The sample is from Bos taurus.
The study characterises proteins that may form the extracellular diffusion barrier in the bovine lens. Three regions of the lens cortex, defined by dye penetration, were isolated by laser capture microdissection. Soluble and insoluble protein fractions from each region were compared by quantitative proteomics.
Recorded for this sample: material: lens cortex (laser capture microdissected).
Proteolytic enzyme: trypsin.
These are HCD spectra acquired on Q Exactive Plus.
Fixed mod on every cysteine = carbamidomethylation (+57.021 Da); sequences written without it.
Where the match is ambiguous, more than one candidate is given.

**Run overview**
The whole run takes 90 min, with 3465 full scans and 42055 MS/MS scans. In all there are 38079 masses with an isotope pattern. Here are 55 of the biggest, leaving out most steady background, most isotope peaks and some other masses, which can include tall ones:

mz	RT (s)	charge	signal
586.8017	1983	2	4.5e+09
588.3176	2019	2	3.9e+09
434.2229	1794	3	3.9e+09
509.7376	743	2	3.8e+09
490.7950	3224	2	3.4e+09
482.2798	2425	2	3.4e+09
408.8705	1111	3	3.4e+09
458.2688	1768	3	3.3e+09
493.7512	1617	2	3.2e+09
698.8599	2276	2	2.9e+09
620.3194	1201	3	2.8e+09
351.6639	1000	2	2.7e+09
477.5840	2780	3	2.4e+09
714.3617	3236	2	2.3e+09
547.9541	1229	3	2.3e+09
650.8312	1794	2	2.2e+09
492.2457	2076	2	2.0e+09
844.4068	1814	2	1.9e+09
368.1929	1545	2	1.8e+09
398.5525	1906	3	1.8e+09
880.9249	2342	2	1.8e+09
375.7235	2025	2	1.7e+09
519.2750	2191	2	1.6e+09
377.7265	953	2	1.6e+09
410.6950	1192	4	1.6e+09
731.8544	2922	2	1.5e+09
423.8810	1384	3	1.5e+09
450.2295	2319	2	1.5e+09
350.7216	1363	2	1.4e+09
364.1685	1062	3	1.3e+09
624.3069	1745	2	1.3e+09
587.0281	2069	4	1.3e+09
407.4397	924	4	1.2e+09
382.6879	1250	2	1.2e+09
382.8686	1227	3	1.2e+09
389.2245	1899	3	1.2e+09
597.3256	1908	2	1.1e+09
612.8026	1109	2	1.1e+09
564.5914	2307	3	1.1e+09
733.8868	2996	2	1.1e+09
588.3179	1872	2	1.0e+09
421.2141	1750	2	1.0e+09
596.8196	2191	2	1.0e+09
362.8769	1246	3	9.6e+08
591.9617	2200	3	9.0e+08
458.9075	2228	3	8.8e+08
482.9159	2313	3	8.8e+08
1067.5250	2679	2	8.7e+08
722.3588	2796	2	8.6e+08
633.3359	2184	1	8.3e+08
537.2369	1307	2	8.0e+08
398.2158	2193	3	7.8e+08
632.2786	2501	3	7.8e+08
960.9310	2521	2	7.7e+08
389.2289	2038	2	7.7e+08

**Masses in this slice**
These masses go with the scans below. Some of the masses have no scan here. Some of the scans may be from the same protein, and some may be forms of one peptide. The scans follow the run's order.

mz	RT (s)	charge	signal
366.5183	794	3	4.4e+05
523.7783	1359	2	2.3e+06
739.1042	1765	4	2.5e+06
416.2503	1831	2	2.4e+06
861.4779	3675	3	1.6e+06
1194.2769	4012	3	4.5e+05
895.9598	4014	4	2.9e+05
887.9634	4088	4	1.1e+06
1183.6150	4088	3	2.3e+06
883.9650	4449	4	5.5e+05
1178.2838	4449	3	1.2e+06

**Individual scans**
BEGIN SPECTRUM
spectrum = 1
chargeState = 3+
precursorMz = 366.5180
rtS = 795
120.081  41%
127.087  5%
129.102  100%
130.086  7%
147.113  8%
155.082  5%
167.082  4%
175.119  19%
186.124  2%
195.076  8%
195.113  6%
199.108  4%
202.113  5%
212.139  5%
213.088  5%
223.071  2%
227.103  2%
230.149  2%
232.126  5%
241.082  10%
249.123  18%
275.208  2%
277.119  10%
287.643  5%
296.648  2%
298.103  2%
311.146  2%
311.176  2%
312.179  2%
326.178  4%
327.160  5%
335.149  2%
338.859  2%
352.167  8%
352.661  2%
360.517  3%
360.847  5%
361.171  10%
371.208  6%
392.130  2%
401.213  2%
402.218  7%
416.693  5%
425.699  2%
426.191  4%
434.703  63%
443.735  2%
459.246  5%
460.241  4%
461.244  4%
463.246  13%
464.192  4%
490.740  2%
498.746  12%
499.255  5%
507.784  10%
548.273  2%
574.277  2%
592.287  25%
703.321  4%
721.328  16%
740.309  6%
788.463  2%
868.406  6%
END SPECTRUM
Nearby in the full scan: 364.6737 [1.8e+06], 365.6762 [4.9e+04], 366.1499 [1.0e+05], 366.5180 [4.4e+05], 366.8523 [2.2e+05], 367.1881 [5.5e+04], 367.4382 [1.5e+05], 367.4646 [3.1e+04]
Candidate sequences: {"TKFEECRK": 0.99}
From: Ran-specific GTPase-activating protein (RANBP1, Q3T0M7)
What each peak is: {"imm F": 120.08, "y1-H2O": 129.10, "y1-NH3": 130.09, "y1": 147.11, "b2-H2O": 212.14, "b2": 230.15, "y3(2+)": 232.13, "internal-FE-CO": 249.12, "internal-FE": 277.12, "y4-H2O(2+)": 287.64, "y4(2+)": 296.65, "y5-H2O(2+)": 352.17, "y5-NH3(2+)": 352.66, "precursor-H2O(3+)": 360.52, "precursor-NH3(3+)": 360.85, "y5(2+)": 361.17, "y6-H2O(2+)": 425.70, "y6-NH3(2+)": 426.19, "y6(2+)": 434.70, "y3": 463.25, "y7(2+)": 498.75, "y4-H2O": 574.28, "y4": 592.29, "y5-H2O": 703.32, "y5": 721.33, "y6": 868.41}

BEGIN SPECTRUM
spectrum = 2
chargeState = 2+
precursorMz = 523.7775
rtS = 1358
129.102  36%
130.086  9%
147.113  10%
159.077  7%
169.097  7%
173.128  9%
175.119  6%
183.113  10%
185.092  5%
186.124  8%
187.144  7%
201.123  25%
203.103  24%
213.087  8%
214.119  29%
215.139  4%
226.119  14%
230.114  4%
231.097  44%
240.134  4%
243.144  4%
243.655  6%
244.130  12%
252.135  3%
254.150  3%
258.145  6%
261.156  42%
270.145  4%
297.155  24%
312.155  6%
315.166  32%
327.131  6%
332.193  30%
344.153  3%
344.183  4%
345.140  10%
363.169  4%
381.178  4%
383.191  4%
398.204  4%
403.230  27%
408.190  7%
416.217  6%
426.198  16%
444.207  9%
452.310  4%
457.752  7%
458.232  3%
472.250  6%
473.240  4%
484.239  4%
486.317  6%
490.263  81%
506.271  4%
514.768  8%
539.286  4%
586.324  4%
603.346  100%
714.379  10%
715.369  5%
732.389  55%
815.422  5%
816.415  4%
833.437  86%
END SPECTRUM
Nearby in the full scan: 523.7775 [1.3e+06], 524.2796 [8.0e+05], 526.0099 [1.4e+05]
Candidate sequences: {"GGVTEISAANK": 0.99}
From: Xaa-Pro aminopeptidase 1 (XPNPEP1, Q1JPJ2)
What each peak is: {"y1-H2O": 129.10, "y1-NH3": 130.09, "y1": 147.11, "internal-SA": 159.08, "internal-VT-CO": 173.13, "internal-VT-H2O": 183.11, "a3": 186.12, "internal-VT": 201.12, "internal-TE-CO": 203.10, "internal-TE-H2O": 213.09, "b3": 214.12, "internal-SAA": 230.11, "internal-TE": 231.10, "internal-GVT-H2O": 240.13, "y2-H2O": 243.14, "y2-NH3": 244.13, "internal-GVT": 258.15, "y2": 261.16, "b4-H2O": 297.16, "b4": 315.17, "y3": 332.19, "internal-TEI": 344.18, "y4": 403.23, "a5": 416.22, "b5-H2O": 426.20, "b5": 444.21, "y9-H2O(2+)": 457.75, "y5-H2O": 472.25, "y5-NH3": 473.24, "y5": 490.26, "precursor-H2O(2+)": 514.77, "b6-H2O": 539.29, "y6-NH3": 586.32, "y6": 603.35, "y7-H2O": 714.38, "b8": 715.37, "y7": 732.39, "y8-H2O": 815.42, "y8-NH3": 816.42, "y8": 833.44}

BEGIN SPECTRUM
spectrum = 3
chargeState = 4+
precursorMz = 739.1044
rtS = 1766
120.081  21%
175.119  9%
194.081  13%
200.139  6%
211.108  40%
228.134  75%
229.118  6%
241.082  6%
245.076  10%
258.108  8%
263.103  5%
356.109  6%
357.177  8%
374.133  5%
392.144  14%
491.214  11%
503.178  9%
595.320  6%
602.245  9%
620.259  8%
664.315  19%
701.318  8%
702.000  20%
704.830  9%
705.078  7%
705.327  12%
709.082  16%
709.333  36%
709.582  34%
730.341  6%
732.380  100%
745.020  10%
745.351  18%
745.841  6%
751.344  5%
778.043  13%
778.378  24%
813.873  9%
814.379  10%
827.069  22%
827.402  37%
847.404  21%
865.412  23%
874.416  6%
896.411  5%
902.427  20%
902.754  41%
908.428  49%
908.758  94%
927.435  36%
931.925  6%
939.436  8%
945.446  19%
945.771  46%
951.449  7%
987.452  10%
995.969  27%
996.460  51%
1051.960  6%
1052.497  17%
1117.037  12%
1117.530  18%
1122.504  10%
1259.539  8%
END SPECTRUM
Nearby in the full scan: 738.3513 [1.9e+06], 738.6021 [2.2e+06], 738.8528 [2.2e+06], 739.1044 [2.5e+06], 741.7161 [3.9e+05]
Candidate sequences: no peptide assigned

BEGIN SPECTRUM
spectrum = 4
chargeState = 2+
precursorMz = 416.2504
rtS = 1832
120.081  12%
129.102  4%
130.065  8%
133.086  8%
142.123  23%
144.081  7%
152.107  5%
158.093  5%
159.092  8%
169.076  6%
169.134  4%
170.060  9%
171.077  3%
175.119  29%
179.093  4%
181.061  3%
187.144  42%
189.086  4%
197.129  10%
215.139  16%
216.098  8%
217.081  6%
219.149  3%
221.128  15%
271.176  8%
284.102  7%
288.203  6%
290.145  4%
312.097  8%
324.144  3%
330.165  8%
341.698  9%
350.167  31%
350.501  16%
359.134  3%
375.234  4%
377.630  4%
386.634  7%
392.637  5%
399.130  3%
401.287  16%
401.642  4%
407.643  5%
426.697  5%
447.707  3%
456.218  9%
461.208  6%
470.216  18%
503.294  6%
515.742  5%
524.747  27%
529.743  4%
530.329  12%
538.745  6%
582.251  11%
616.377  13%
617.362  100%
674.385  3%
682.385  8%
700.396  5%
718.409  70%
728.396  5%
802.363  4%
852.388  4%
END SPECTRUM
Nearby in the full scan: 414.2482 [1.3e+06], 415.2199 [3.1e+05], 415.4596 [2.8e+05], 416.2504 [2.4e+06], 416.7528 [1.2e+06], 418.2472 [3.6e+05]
Candidate sequences: {"ITSELLR": 0.99}
From: Xaa-Pro aminopeptidase 1 (XPNPEP1, Q1JPJ2)
What each peak is: {"y1-NH3": 158.09, "internal-TS-H2O": 171.08, "y1": 175.12, "a2": 187.14, "internal-TS": 189.09, "b2-H2O": 197.13, "b2": 215.14, "internal-SE": 217.08, "y2-NH3": 271.18, "y2": 288.20, "internal-SEL": 330.17, "y3": 401.29, "y4": 530.33, "y5": 617.36, "y6-H2O": 700.40, "y6": 718.41}

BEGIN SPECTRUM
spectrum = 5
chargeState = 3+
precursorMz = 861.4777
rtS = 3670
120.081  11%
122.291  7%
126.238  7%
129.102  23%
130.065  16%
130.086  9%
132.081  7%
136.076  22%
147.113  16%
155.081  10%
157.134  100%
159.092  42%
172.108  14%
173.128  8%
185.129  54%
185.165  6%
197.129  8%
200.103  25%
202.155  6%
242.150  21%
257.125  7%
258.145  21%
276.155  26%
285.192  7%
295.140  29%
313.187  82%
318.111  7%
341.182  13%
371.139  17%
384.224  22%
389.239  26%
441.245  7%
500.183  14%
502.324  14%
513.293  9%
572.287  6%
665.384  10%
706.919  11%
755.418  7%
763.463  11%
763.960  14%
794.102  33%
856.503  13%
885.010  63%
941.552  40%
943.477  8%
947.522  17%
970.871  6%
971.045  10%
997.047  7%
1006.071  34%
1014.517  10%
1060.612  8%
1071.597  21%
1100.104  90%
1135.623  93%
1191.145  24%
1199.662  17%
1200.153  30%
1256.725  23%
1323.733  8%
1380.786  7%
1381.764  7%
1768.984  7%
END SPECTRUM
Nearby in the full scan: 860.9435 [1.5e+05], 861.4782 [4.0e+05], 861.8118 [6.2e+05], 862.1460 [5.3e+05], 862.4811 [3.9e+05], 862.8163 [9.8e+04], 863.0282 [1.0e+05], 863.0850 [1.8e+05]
Candidate sequences: {"ALQAGMEIGWLRPVIGPQYLLEK": 0.99}
From: Zeta-crystallin (CRYZ, O97764)
What each peak is: {"y1-H2O": 129.10, "y1-NH3": 130.09, "imm Y": 136.08, "y1": 147.11, "internal-GP": 155.08, "a2": 157.13, "imm W": 159.09, "internal-QA-CO": 172.11, "b2": 185.13, "internal-PV": 197.13, "internal-QA": 200.10, "internal-LQ": 242.15, "internal-QAG": 257.13, "y2-H2O": 258.15, "y2": 276.16, "a3": 285.19, "b3": 313.19, "internal-GME": 318.11, "b4": 384.22, "y3": 389.24, "b5": 441.25, "y4": 502.32, "internal-GWLR": 513.29, "b6": 572.29, "y5": 665.38, "y12(2+)": 706.92, "y13(2+)": 763.46, "y13(2+) 13C": 763.96, "y14(2+)": 856.50, "y15(2+)": 885.01, "y16(2+)": 941.55, "y8": 947.52, "y17(2+)": 1006.07, "y9": 1060.61, "y18(2+)": 1071.60, "y19(2+)": 1100.10, "y20(2+)": 1135.62, "y21-NH3(2+)": 1191.15, "y21(2+)": 1199.66, "y11": 1256.73}

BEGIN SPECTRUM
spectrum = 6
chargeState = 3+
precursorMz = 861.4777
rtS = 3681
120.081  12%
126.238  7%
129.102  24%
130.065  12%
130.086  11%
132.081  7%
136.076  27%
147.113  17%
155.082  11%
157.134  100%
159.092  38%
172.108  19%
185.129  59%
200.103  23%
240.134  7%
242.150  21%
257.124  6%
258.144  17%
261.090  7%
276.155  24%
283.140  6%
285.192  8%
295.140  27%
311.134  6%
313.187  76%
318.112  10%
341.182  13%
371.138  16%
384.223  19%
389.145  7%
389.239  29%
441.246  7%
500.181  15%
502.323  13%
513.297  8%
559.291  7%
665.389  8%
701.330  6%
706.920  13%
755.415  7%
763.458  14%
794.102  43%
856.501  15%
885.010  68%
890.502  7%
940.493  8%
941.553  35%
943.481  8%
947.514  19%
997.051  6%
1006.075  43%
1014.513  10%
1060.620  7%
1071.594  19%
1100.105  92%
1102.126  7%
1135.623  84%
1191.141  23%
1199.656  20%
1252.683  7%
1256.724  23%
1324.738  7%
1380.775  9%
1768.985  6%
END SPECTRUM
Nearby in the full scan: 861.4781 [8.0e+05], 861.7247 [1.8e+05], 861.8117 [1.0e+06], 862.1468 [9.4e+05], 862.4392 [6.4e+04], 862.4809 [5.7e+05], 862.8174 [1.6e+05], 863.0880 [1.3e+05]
The same precursor as scan 5 and at about the same time. Recurring here: that scan's y14(2+), y15(2+), y16(2+), y17(2+), y18(2+), y19(2+), y20(2+) and y21(2+).
Candidate sequences: {"ALQAGMEIGWLRPVIGPQYLLEK": 0.99}
From: Zeta-crystallin (CRYZ, O97764)
What each peak is: {"y1-H2O": 129.10, "y1-NH3": 130.09, "imm Y": 136.08, "y1": 147.11, "internal-GP": 155.08, "a2": 157.13, "imm W": 159.09, "internal-QA-CO": 172.11, "b2": 185.13, "internal-QA": 200.10, "internal-LQ": 242.15, "internal-QAG": 257.12, "y2-H2O": 258.14, "internal-ME": 261.09, "y2": 276.16, "internal-GPQ": 283.14, "a3": 285.19, "b3": 313.19, "internal-GME": 318.11, "b4": 384.22, "y3": 389.24, "b5": 441.25, "y4": 502.32, "internal-GWLR": 513.30, "y5": 665.39, "b7": 701.33, "y12(2+)": 706.92, "y13(2+)": 763.46, "y14(2+)": 856.50, "y15(2+)": 885.01, "y7": 890.50, "y16(2+)": 941.55, "y8": 947.51, "y17(2+)": 1006.08, "y18(2+)": 1071.59, "y19(2+)": 1100.11, "y20(2+)": 1135.62, "y21-NH3(2+)": 1191.14, "y21(2+)": 1199.66, "y11": 1256.72}

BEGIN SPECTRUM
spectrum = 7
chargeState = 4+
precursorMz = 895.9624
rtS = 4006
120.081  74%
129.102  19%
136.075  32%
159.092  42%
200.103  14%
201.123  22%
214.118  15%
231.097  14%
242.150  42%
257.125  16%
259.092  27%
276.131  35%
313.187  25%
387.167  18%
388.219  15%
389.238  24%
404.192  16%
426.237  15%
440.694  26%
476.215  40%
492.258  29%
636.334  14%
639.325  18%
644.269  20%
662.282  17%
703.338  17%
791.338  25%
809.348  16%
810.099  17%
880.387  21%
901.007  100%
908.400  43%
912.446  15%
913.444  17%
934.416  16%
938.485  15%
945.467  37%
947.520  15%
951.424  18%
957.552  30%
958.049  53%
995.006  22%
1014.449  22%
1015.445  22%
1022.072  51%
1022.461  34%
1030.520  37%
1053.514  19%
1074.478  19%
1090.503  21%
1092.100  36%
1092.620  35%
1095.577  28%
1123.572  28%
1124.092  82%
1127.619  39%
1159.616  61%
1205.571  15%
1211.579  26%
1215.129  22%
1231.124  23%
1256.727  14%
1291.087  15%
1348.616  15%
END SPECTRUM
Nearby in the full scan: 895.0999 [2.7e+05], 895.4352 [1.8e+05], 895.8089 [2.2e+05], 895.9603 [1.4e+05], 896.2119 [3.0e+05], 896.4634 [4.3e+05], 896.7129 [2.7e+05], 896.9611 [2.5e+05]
Against scan 5, the neutral mass is about 998.41 Da heavier. Recurring here: that scan's y3, y8 and y11.
Candidate sequences: {"EEFQQFAAALQAGM(ox)EIGW(diox)LRPVIGPQYLLEK": 0.85}
From: Zeta-crystallin (CRYZ, O97764)
What each peak is: {"imm F": 120.08, "y1-H2O": 129.10, "imm Y": 136.08, "imm W": 159.09, "internal-QA": 200.10, "internal-AAA": 214.12, "a2": 231.10, "internal-LQ": 242.15, "internal-QQ": 257.13, "b2": 259.09, "internal-ALQ": 313.19, "y6-H2O(2+)": 388.22, "y3": 389.24, "internal-FQQ": 404.19, "b5-H2O": 644.27, "b5": 662.28, "b6-H2O": 791.34, "b6": 809.35, "b7": 880.39, "y15(2+)": 901.01, "y8": 947.52, "b8": 951.42, "y16(2+)": 957.55, "y16(2+) 13C": 958.05, "y17(2+)": 1022.07, "b9": 1022.46, "y19-CH4SO(2+)": 1092.10, "y18(2+)": 1095.58, "y19(2+)": 1124.09, "y20-CH4SO(2+)": 1127.62, "y20(2+)": 1159.62, "b21(2+)": 1211.58, "y21-NH3(2+)": 1215.13, "y11": 1256.73}

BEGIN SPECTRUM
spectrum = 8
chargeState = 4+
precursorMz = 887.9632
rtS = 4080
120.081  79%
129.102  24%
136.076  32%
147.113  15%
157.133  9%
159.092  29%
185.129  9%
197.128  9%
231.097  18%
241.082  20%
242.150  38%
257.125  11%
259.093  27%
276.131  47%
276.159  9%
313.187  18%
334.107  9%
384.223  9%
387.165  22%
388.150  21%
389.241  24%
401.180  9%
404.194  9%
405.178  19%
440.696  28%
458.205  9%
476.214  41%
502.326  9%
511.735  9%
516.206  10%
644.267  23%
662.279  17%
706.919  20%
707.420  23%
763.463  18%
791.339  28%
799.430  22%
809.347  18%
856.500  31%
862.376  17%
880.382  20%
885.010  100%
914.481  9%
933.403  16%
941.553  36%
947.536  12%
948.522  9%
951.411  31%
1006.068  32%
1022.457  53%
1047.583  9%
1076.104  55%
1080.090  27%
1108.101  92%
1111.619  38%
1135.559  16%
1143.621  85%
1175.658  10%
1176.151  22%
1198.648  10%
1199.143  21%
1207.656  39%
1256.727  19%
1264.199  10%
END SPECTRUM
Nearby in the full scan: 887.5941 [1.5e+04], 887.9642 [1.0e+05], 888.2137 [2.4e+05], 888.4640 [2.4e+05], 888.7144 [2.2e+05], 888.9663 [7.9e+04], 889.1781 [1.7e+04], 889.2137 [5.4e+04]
Compared with scan 7, the neutral mass is about 32.00 Da lighter. Shared peaks include scan 7's b5, b6, b7, b8, b9, y3, y8 and y11. Shifted by that mass, divided by the ion's charge: that scan's y15(2+) to 885.01, y16(2+) to 941.55, y17(2+) to 1006.07, y19(2+) to 1108.10, y20(2+) to 1143.62.
Candidate sequences: {"EEFQQFAAALQAGM(ox)EIGWLRPVIGPQYLLEK": 0.99}
From: Zeta-crystallin (CRYZ, O97764)
What each peak is: {"imm F": 120.08, "y1-H2O": 129.10, "imm Y": 136.08, "y1": 147.11, "internal-AL-CO": 157.13, "imm W": 159.09, "internal-AL": 185.13, "internal-PV": 197.13, "a2": 231.10, "b2-H2O": 241.08, "internal-LQ": 242.15, "internal-QQ": 257.13, "b2": 259.09, "y2": 276.16, "internal-ALQ": 313.19, "internal-GM(ox)E": 334.11, "internal-AALQ": 384.22, "internal-EFQ-H2O": 387.17, "b3-H2O": 388.15, "y3": 389.24, "internal-FQQ": 404.19, "internal-EFQ": 405.18, "y4": 502.33, "b4-H2O": 516.21, "b5-H2O": 644.27, "b5": 662.28, "y12(2+)": 706.92, "y12(2+) 13C": 707.42, "y13(2+)": 763.46, "b6-H2O": 791.34, "b6": 809.35, "y14(2+)": 856.50, "b7-H2O": 862.38, "b7": 880.38, "y15(2+)": 885.01, "b8-H2O": 933.40, "y16(2+)": 941.55, "y8": 947.54, "b8": 951.41, "y17(2+)": 1006.07, "b9": 1022.46, "y19-CH4SO(2+)": 1076.10, "y19(2+)": 1108.10, "y20-CH4SO(2+)": 1111.62, "b10": 1135.56, "y20(2+)": 1143.62, "y21-CH4SO(2+)": 1175.66, "y21-CH4SO(2+) 13C": 1176.15, "y21-H2O(2+)": 1198.65, "y21-NH3(2+)": 1199.14, "y21(2+)": 1207.66, "y11": 1256.73, "y22(2+)": 1264.20}

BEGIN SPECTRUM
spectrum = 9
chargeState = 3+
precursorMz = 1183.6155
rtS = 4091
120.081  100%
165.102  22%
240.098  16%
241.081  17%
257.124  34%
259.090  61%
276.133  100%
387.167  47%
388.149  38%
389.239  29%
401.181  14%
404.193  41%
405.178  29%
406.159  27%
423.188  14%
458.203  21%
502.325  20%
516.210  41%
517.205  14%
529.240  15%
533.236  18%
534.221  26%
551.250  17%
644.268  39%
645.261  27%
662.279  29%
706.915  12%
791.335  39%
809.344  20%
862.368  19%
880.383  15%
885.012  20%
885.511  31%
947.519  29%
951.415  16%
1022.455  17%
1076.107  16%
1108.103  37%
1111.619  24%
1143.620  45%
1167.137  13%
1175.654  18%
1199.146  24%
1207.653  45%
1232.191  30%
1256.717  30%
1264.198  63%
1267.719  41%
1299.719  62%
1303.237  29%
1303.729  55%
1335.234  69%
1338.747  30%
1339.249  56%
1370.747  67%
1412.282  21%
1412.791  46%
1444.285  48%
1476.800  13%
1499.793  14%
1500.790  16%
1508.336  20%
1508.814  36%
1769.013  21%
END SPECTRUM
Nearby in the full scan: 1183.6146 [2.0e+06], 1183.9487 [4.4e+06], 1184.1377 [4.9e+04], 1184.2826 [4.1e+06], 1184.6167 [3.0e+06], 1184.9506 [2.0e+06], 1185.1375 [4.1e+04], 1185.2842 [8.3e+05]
Same neutral mass as scan 8, in a different charge state and at about the same time. Recurring here: that scan's y8, y11, y12(2+), y15(2+), y19(2+), y20(2+), y21(2+) and y22(2+).
Candidate sequences: {"EEFQQFAAALQAGM(ox)EIGWLRPVIGPQYLLEK": 0.99}
From: Zeta-crystallin (CRYZ, O97764)
What each peak is: {"imm F": 120.08, "b2-H2O": 241.08, "internal-QQ": 257.12, "b2": 259.09, "internal-FQ": 276.13, "internal-EFQ-H2O": 387.17, "b3-H2O": 388.15, "y3": 389.24, "internal-FQQ": 404.19, "internal-EFQ": 405.18, "b3": 406.16, "y4": 502.33, "b4-H2O": 516.21, "internal-EFQQ": 533.24, "b4": 534.22, "b5-H2O": 644.27, "b5-NH3": 645.26, "b5": 662.28, "y12(2+)": 706.92, "b6-H2O": 791.34, "b6": 809.34, "b7-H2O": 862.37, "b7": 880.38, "y15(2+)": 885.01, "y15(2+) 13C": 885.51, "y8": 947.52, "b8": 951.42, "b9": 1022.46, "y19-CH4SO(2+)": 1076.11, "y19(2+)": 1108.10, "y20-CH4SO(2+)": 1111.62, "y20(2+)": 1143.62, "y21-CH4SO(2+)": 1175.65, "y21-NH3(2+)": 1199.15, "y21(2+)": 1207.65, "y22-CH4SO(2+)": 1232.19, "y11": 1256.72, "y22(2+)": 1264.20, "y23-CH4SO(2+)": 1267.72, "y23(2+)": 1299.72, "y24-CH4SO(2+)": 1303.24, "y24-CH4SO(2+) 13C": 1303.73, "y24(2+)": 1335.23, "y25-CH4SO(2+)": 1338.75, "y25-CH4SO(2+) 13C": 1339.25, "y25(2+)": 1370.75, "y26-CH4SO(2+)": 1412.28, "y26-CH4SO(2+) 13C": 1412.79, "y26(2+)": 1444.29, "y27-NH3(2+)": 1499.79, "y27(2+)": 1508.34, "y15": 1769.01}

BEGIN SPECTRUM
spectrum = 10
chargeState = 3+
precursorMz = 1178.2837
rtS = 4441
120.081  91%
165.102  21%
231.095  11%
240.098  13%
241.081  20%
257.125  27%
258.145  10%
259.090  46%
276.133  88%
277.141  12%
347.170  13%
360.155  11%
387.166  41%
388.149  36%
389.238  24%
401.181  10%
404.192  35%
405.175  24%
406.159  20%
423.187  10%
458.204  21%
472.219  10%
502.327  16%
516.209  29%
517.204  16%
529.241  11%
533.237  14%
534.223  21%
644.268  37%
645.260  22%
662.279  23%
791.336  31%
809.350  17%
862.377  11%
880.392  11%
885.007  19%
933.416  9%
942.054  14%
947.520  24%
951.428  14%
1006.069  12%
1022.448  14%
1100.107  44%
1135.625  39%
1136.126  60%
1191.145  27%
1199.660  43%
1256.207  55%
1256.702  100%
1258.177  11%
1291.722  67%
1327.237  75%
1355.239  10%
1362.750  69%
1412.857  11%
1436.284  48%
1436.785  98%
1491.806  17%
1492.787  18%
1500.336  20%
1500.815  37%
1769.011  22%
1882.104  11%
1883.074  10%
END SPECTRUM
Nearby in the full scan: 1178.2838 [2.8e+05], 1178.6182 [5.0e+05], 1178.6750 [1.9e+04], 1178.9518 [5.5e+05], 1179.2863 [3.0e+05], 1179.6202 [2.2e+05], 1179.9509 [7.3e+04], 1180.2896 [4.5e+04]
Compared with scan 8, the neutral mass is about 15.99 Da lighter. Shared peaks include that scan's b8, b9, y3, y4, y8, y11, y15(2+) and y17(2+). Shifted by that mass, divided by the ion's charge: scan 8's y19(2+) to 1100.11, y20(2+) to 1135.63, y21(2+) to 1199.66, y22(2+) to 1256.21.
Candidate sequences: {"EEFQQFAAALQAGMEIGWLRPVIGPQYLLEK": 0.99}
From: Zeta-crystallin (CRYZ, O97764)
What each peak is: {"imm F": 120.08, "a2": 231.10, "b2-H2O": 241.08, "internal-QQ": 257.13, "y2-H2O": 258.15, "b2": 259.09, "internal-FQ": 276.13, "internal-QFA": 347.17, "internal-EFQ-H2O": 387.17, "b3-H2O": 388.15, "y3": 389.24, "internal-FQQ": 404.19, "internal-EFQ": 405.18, "b3": 406.16, "y4": 502.33, "b4-H2O": 516.21, "internal-EFQQ": 533.24, "b4": 534.22, "b5-H2O": 644.27, "b5-NH3": 645.26, "b5": 662.28, "b6-H2O": 791.34, "b6": 809.35, "b7-H2O": 862.38, "b7": 880.39, "y15(2+)": 885.01, "b8-H2O": 933.42, "y8": 947.52, "b8": 951.43, "y17(2+)": 1006.07, "b9": 1022.45, "y19(2+)": 1100.11, "y20(2+)": 1135.63, "y20(2+) 13C": 1136.13, "y21-NH3(2+)": 1191.15, "y21(2+)": 1199.66, "y22(2+)": 1256.21, "y11": 1256.70, "y23(2+)": 1291.72, "y24(2+)": 1327.24, "y25(2+)": 1362.75, "y26(2+)": 1436.28, "y26(2+) 13C": 1436.79, "y27-NH3(2+)": 1491.81, "y27(2+)": 1500.34, "y15": 1769.01, "y16": 1882.10}

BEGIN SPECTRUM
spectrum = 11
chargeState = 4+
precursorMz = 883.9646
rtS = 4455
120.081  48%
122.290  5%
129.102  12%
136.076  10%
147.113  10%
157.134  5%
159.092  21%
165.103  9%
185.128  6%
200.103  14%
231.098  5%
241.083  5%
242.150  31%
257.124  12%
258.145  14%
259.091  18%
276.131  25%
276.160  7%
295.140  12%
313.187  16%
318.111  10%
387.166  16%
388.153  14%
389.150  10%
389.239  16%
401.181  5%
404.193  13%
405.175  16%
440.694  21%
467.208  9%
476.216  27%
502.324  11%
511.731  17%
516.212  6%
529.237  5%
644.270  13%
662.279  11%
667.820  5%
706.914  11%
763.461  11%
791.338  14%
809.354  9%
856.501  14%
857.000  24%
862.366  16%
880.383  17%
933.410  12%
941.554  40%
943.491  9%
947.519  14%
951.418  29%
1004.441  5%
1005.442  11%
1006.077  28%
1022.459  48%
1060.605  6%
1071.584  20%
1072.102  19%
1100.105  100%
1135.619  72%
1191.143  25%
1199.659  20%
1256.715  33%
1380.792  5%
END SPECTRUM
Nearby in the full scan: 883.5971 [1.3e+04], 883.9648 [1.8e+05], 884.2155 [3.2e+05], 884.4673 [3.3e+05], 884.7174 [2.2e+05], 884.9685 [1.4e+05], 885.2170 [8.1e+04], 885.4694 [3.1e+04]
The same neutral mass as scan 10, at another charge and at about the same time. Shared peaks include that scan's y3, y4, y8, y11, y17(2+), y19(2+), y20(2+) and y21(2+).
Candidate sequences: {"EEFQQFAAALQAGMEIGWLRPVIGPQYLLEK": 0.99}
From: Zeta-crystallin (CRYZ, O97764)
What each peak is: {"imm F": 120.08, "y1-H2O": 129.10, "imm Y": 136.08, "y1": 147.11, "internal-AL-CO": 157.13, "imm W": 159.09, "internal-AL": 185.13, "internal-QA": 200.10, "a2": 231.10, "b2-H2O": 241.08, "internal-LQ": 242.15, "internal-QQ": 257.12, "y2-H2O": 258.15, "b2": 259.09, "y2": 276.16, "internal-ALQ": 313.19, "internal-GME": 318.11, "internal-EFQ-H2O": 387.17, "b3-H2O": 388.15, "internal-AGME": 389.15, "y3": 389.24, "internal-FQQ": 404.19, "internal-EFQ": 405.18, "y4": 502.32, "b4-H2O": 516.21, "b5-H2O": 644.27, "b5": 662.28, "y12(2+)": 706.91, "y13(2+)": 763.46, "b6-H2O": 791.34, "b6": 809.35, "y14(2+)": 856.50, "y14(2+) 13C": 857.00, "b7-H2O": 862.37, "b7": 880.38, "b8-H2O": 933.41, "y16(2+)": 941.55, "y8": 947.52, "b8": 951.42, "b9-H2O": 1004.44, "b9-NH3": 1005.44, "y17(2+)": 1006.08, "b9": 1022.46, "y9": 1060.61, "y18(2+)": 1071.58, "y19(2+)": 1100.11, "y20(2+)": 1135.62, "y21-NH3(2+)": 1191.14, "y21(2+)": 1199.66, "y11": 1256.72}

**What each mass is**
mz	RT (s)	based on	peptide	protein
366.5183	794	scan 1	TKFEECRK	RANBP1
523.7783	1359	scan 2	GGVTEISAANK	XPNPEP1
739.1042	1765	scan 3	unassigned	-
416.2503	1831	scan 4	ITSELLR	XPNPEP1
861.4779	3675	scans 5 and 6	ALQAGMEIGWLRPVIGPQYLLEK	CRYZ
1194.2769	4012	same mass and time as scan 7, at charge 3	EEFQQFAAALQAGM(ox)EIGW(diox)LRPVIGPQYLLEK	CRYZ
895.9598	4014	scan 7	EEFQQFAAALQAGM(ox)EIGW(diox)LRPVIGPQYLLEK	CRYZ
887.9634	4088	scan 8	EEFQQFAAALQAGM(ox)EIGWLRPVIGPQYLLEK	CRYZ
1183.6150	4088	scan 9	EEFQQFAAALQAGM(ox)EIGWLRPVIGPQYLLEK	CRYZ
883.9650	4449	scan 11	EEFQQFAAALQAGMEIGWLRPVIGPQYLLEK	CRYZ
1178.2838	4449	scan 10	EEFQQFAAALQAGMEIGWLRPVIGPQYLLEK	CRYZ

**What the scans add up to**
- Scans 2 and 4: 2 peptides of Xaa-Pro aminopeptidase 1 (XPNPEP1, Q1JPJ2). These scans cover residues 5-11 and 355-365 of its 623 residues.
- Scans 5, 6, 7, 8, 9, 10 and 11: 2 peptides of Zeta-crystallin (CRYZ, O97764). These scans cover residues 277-307 of its 330 residues.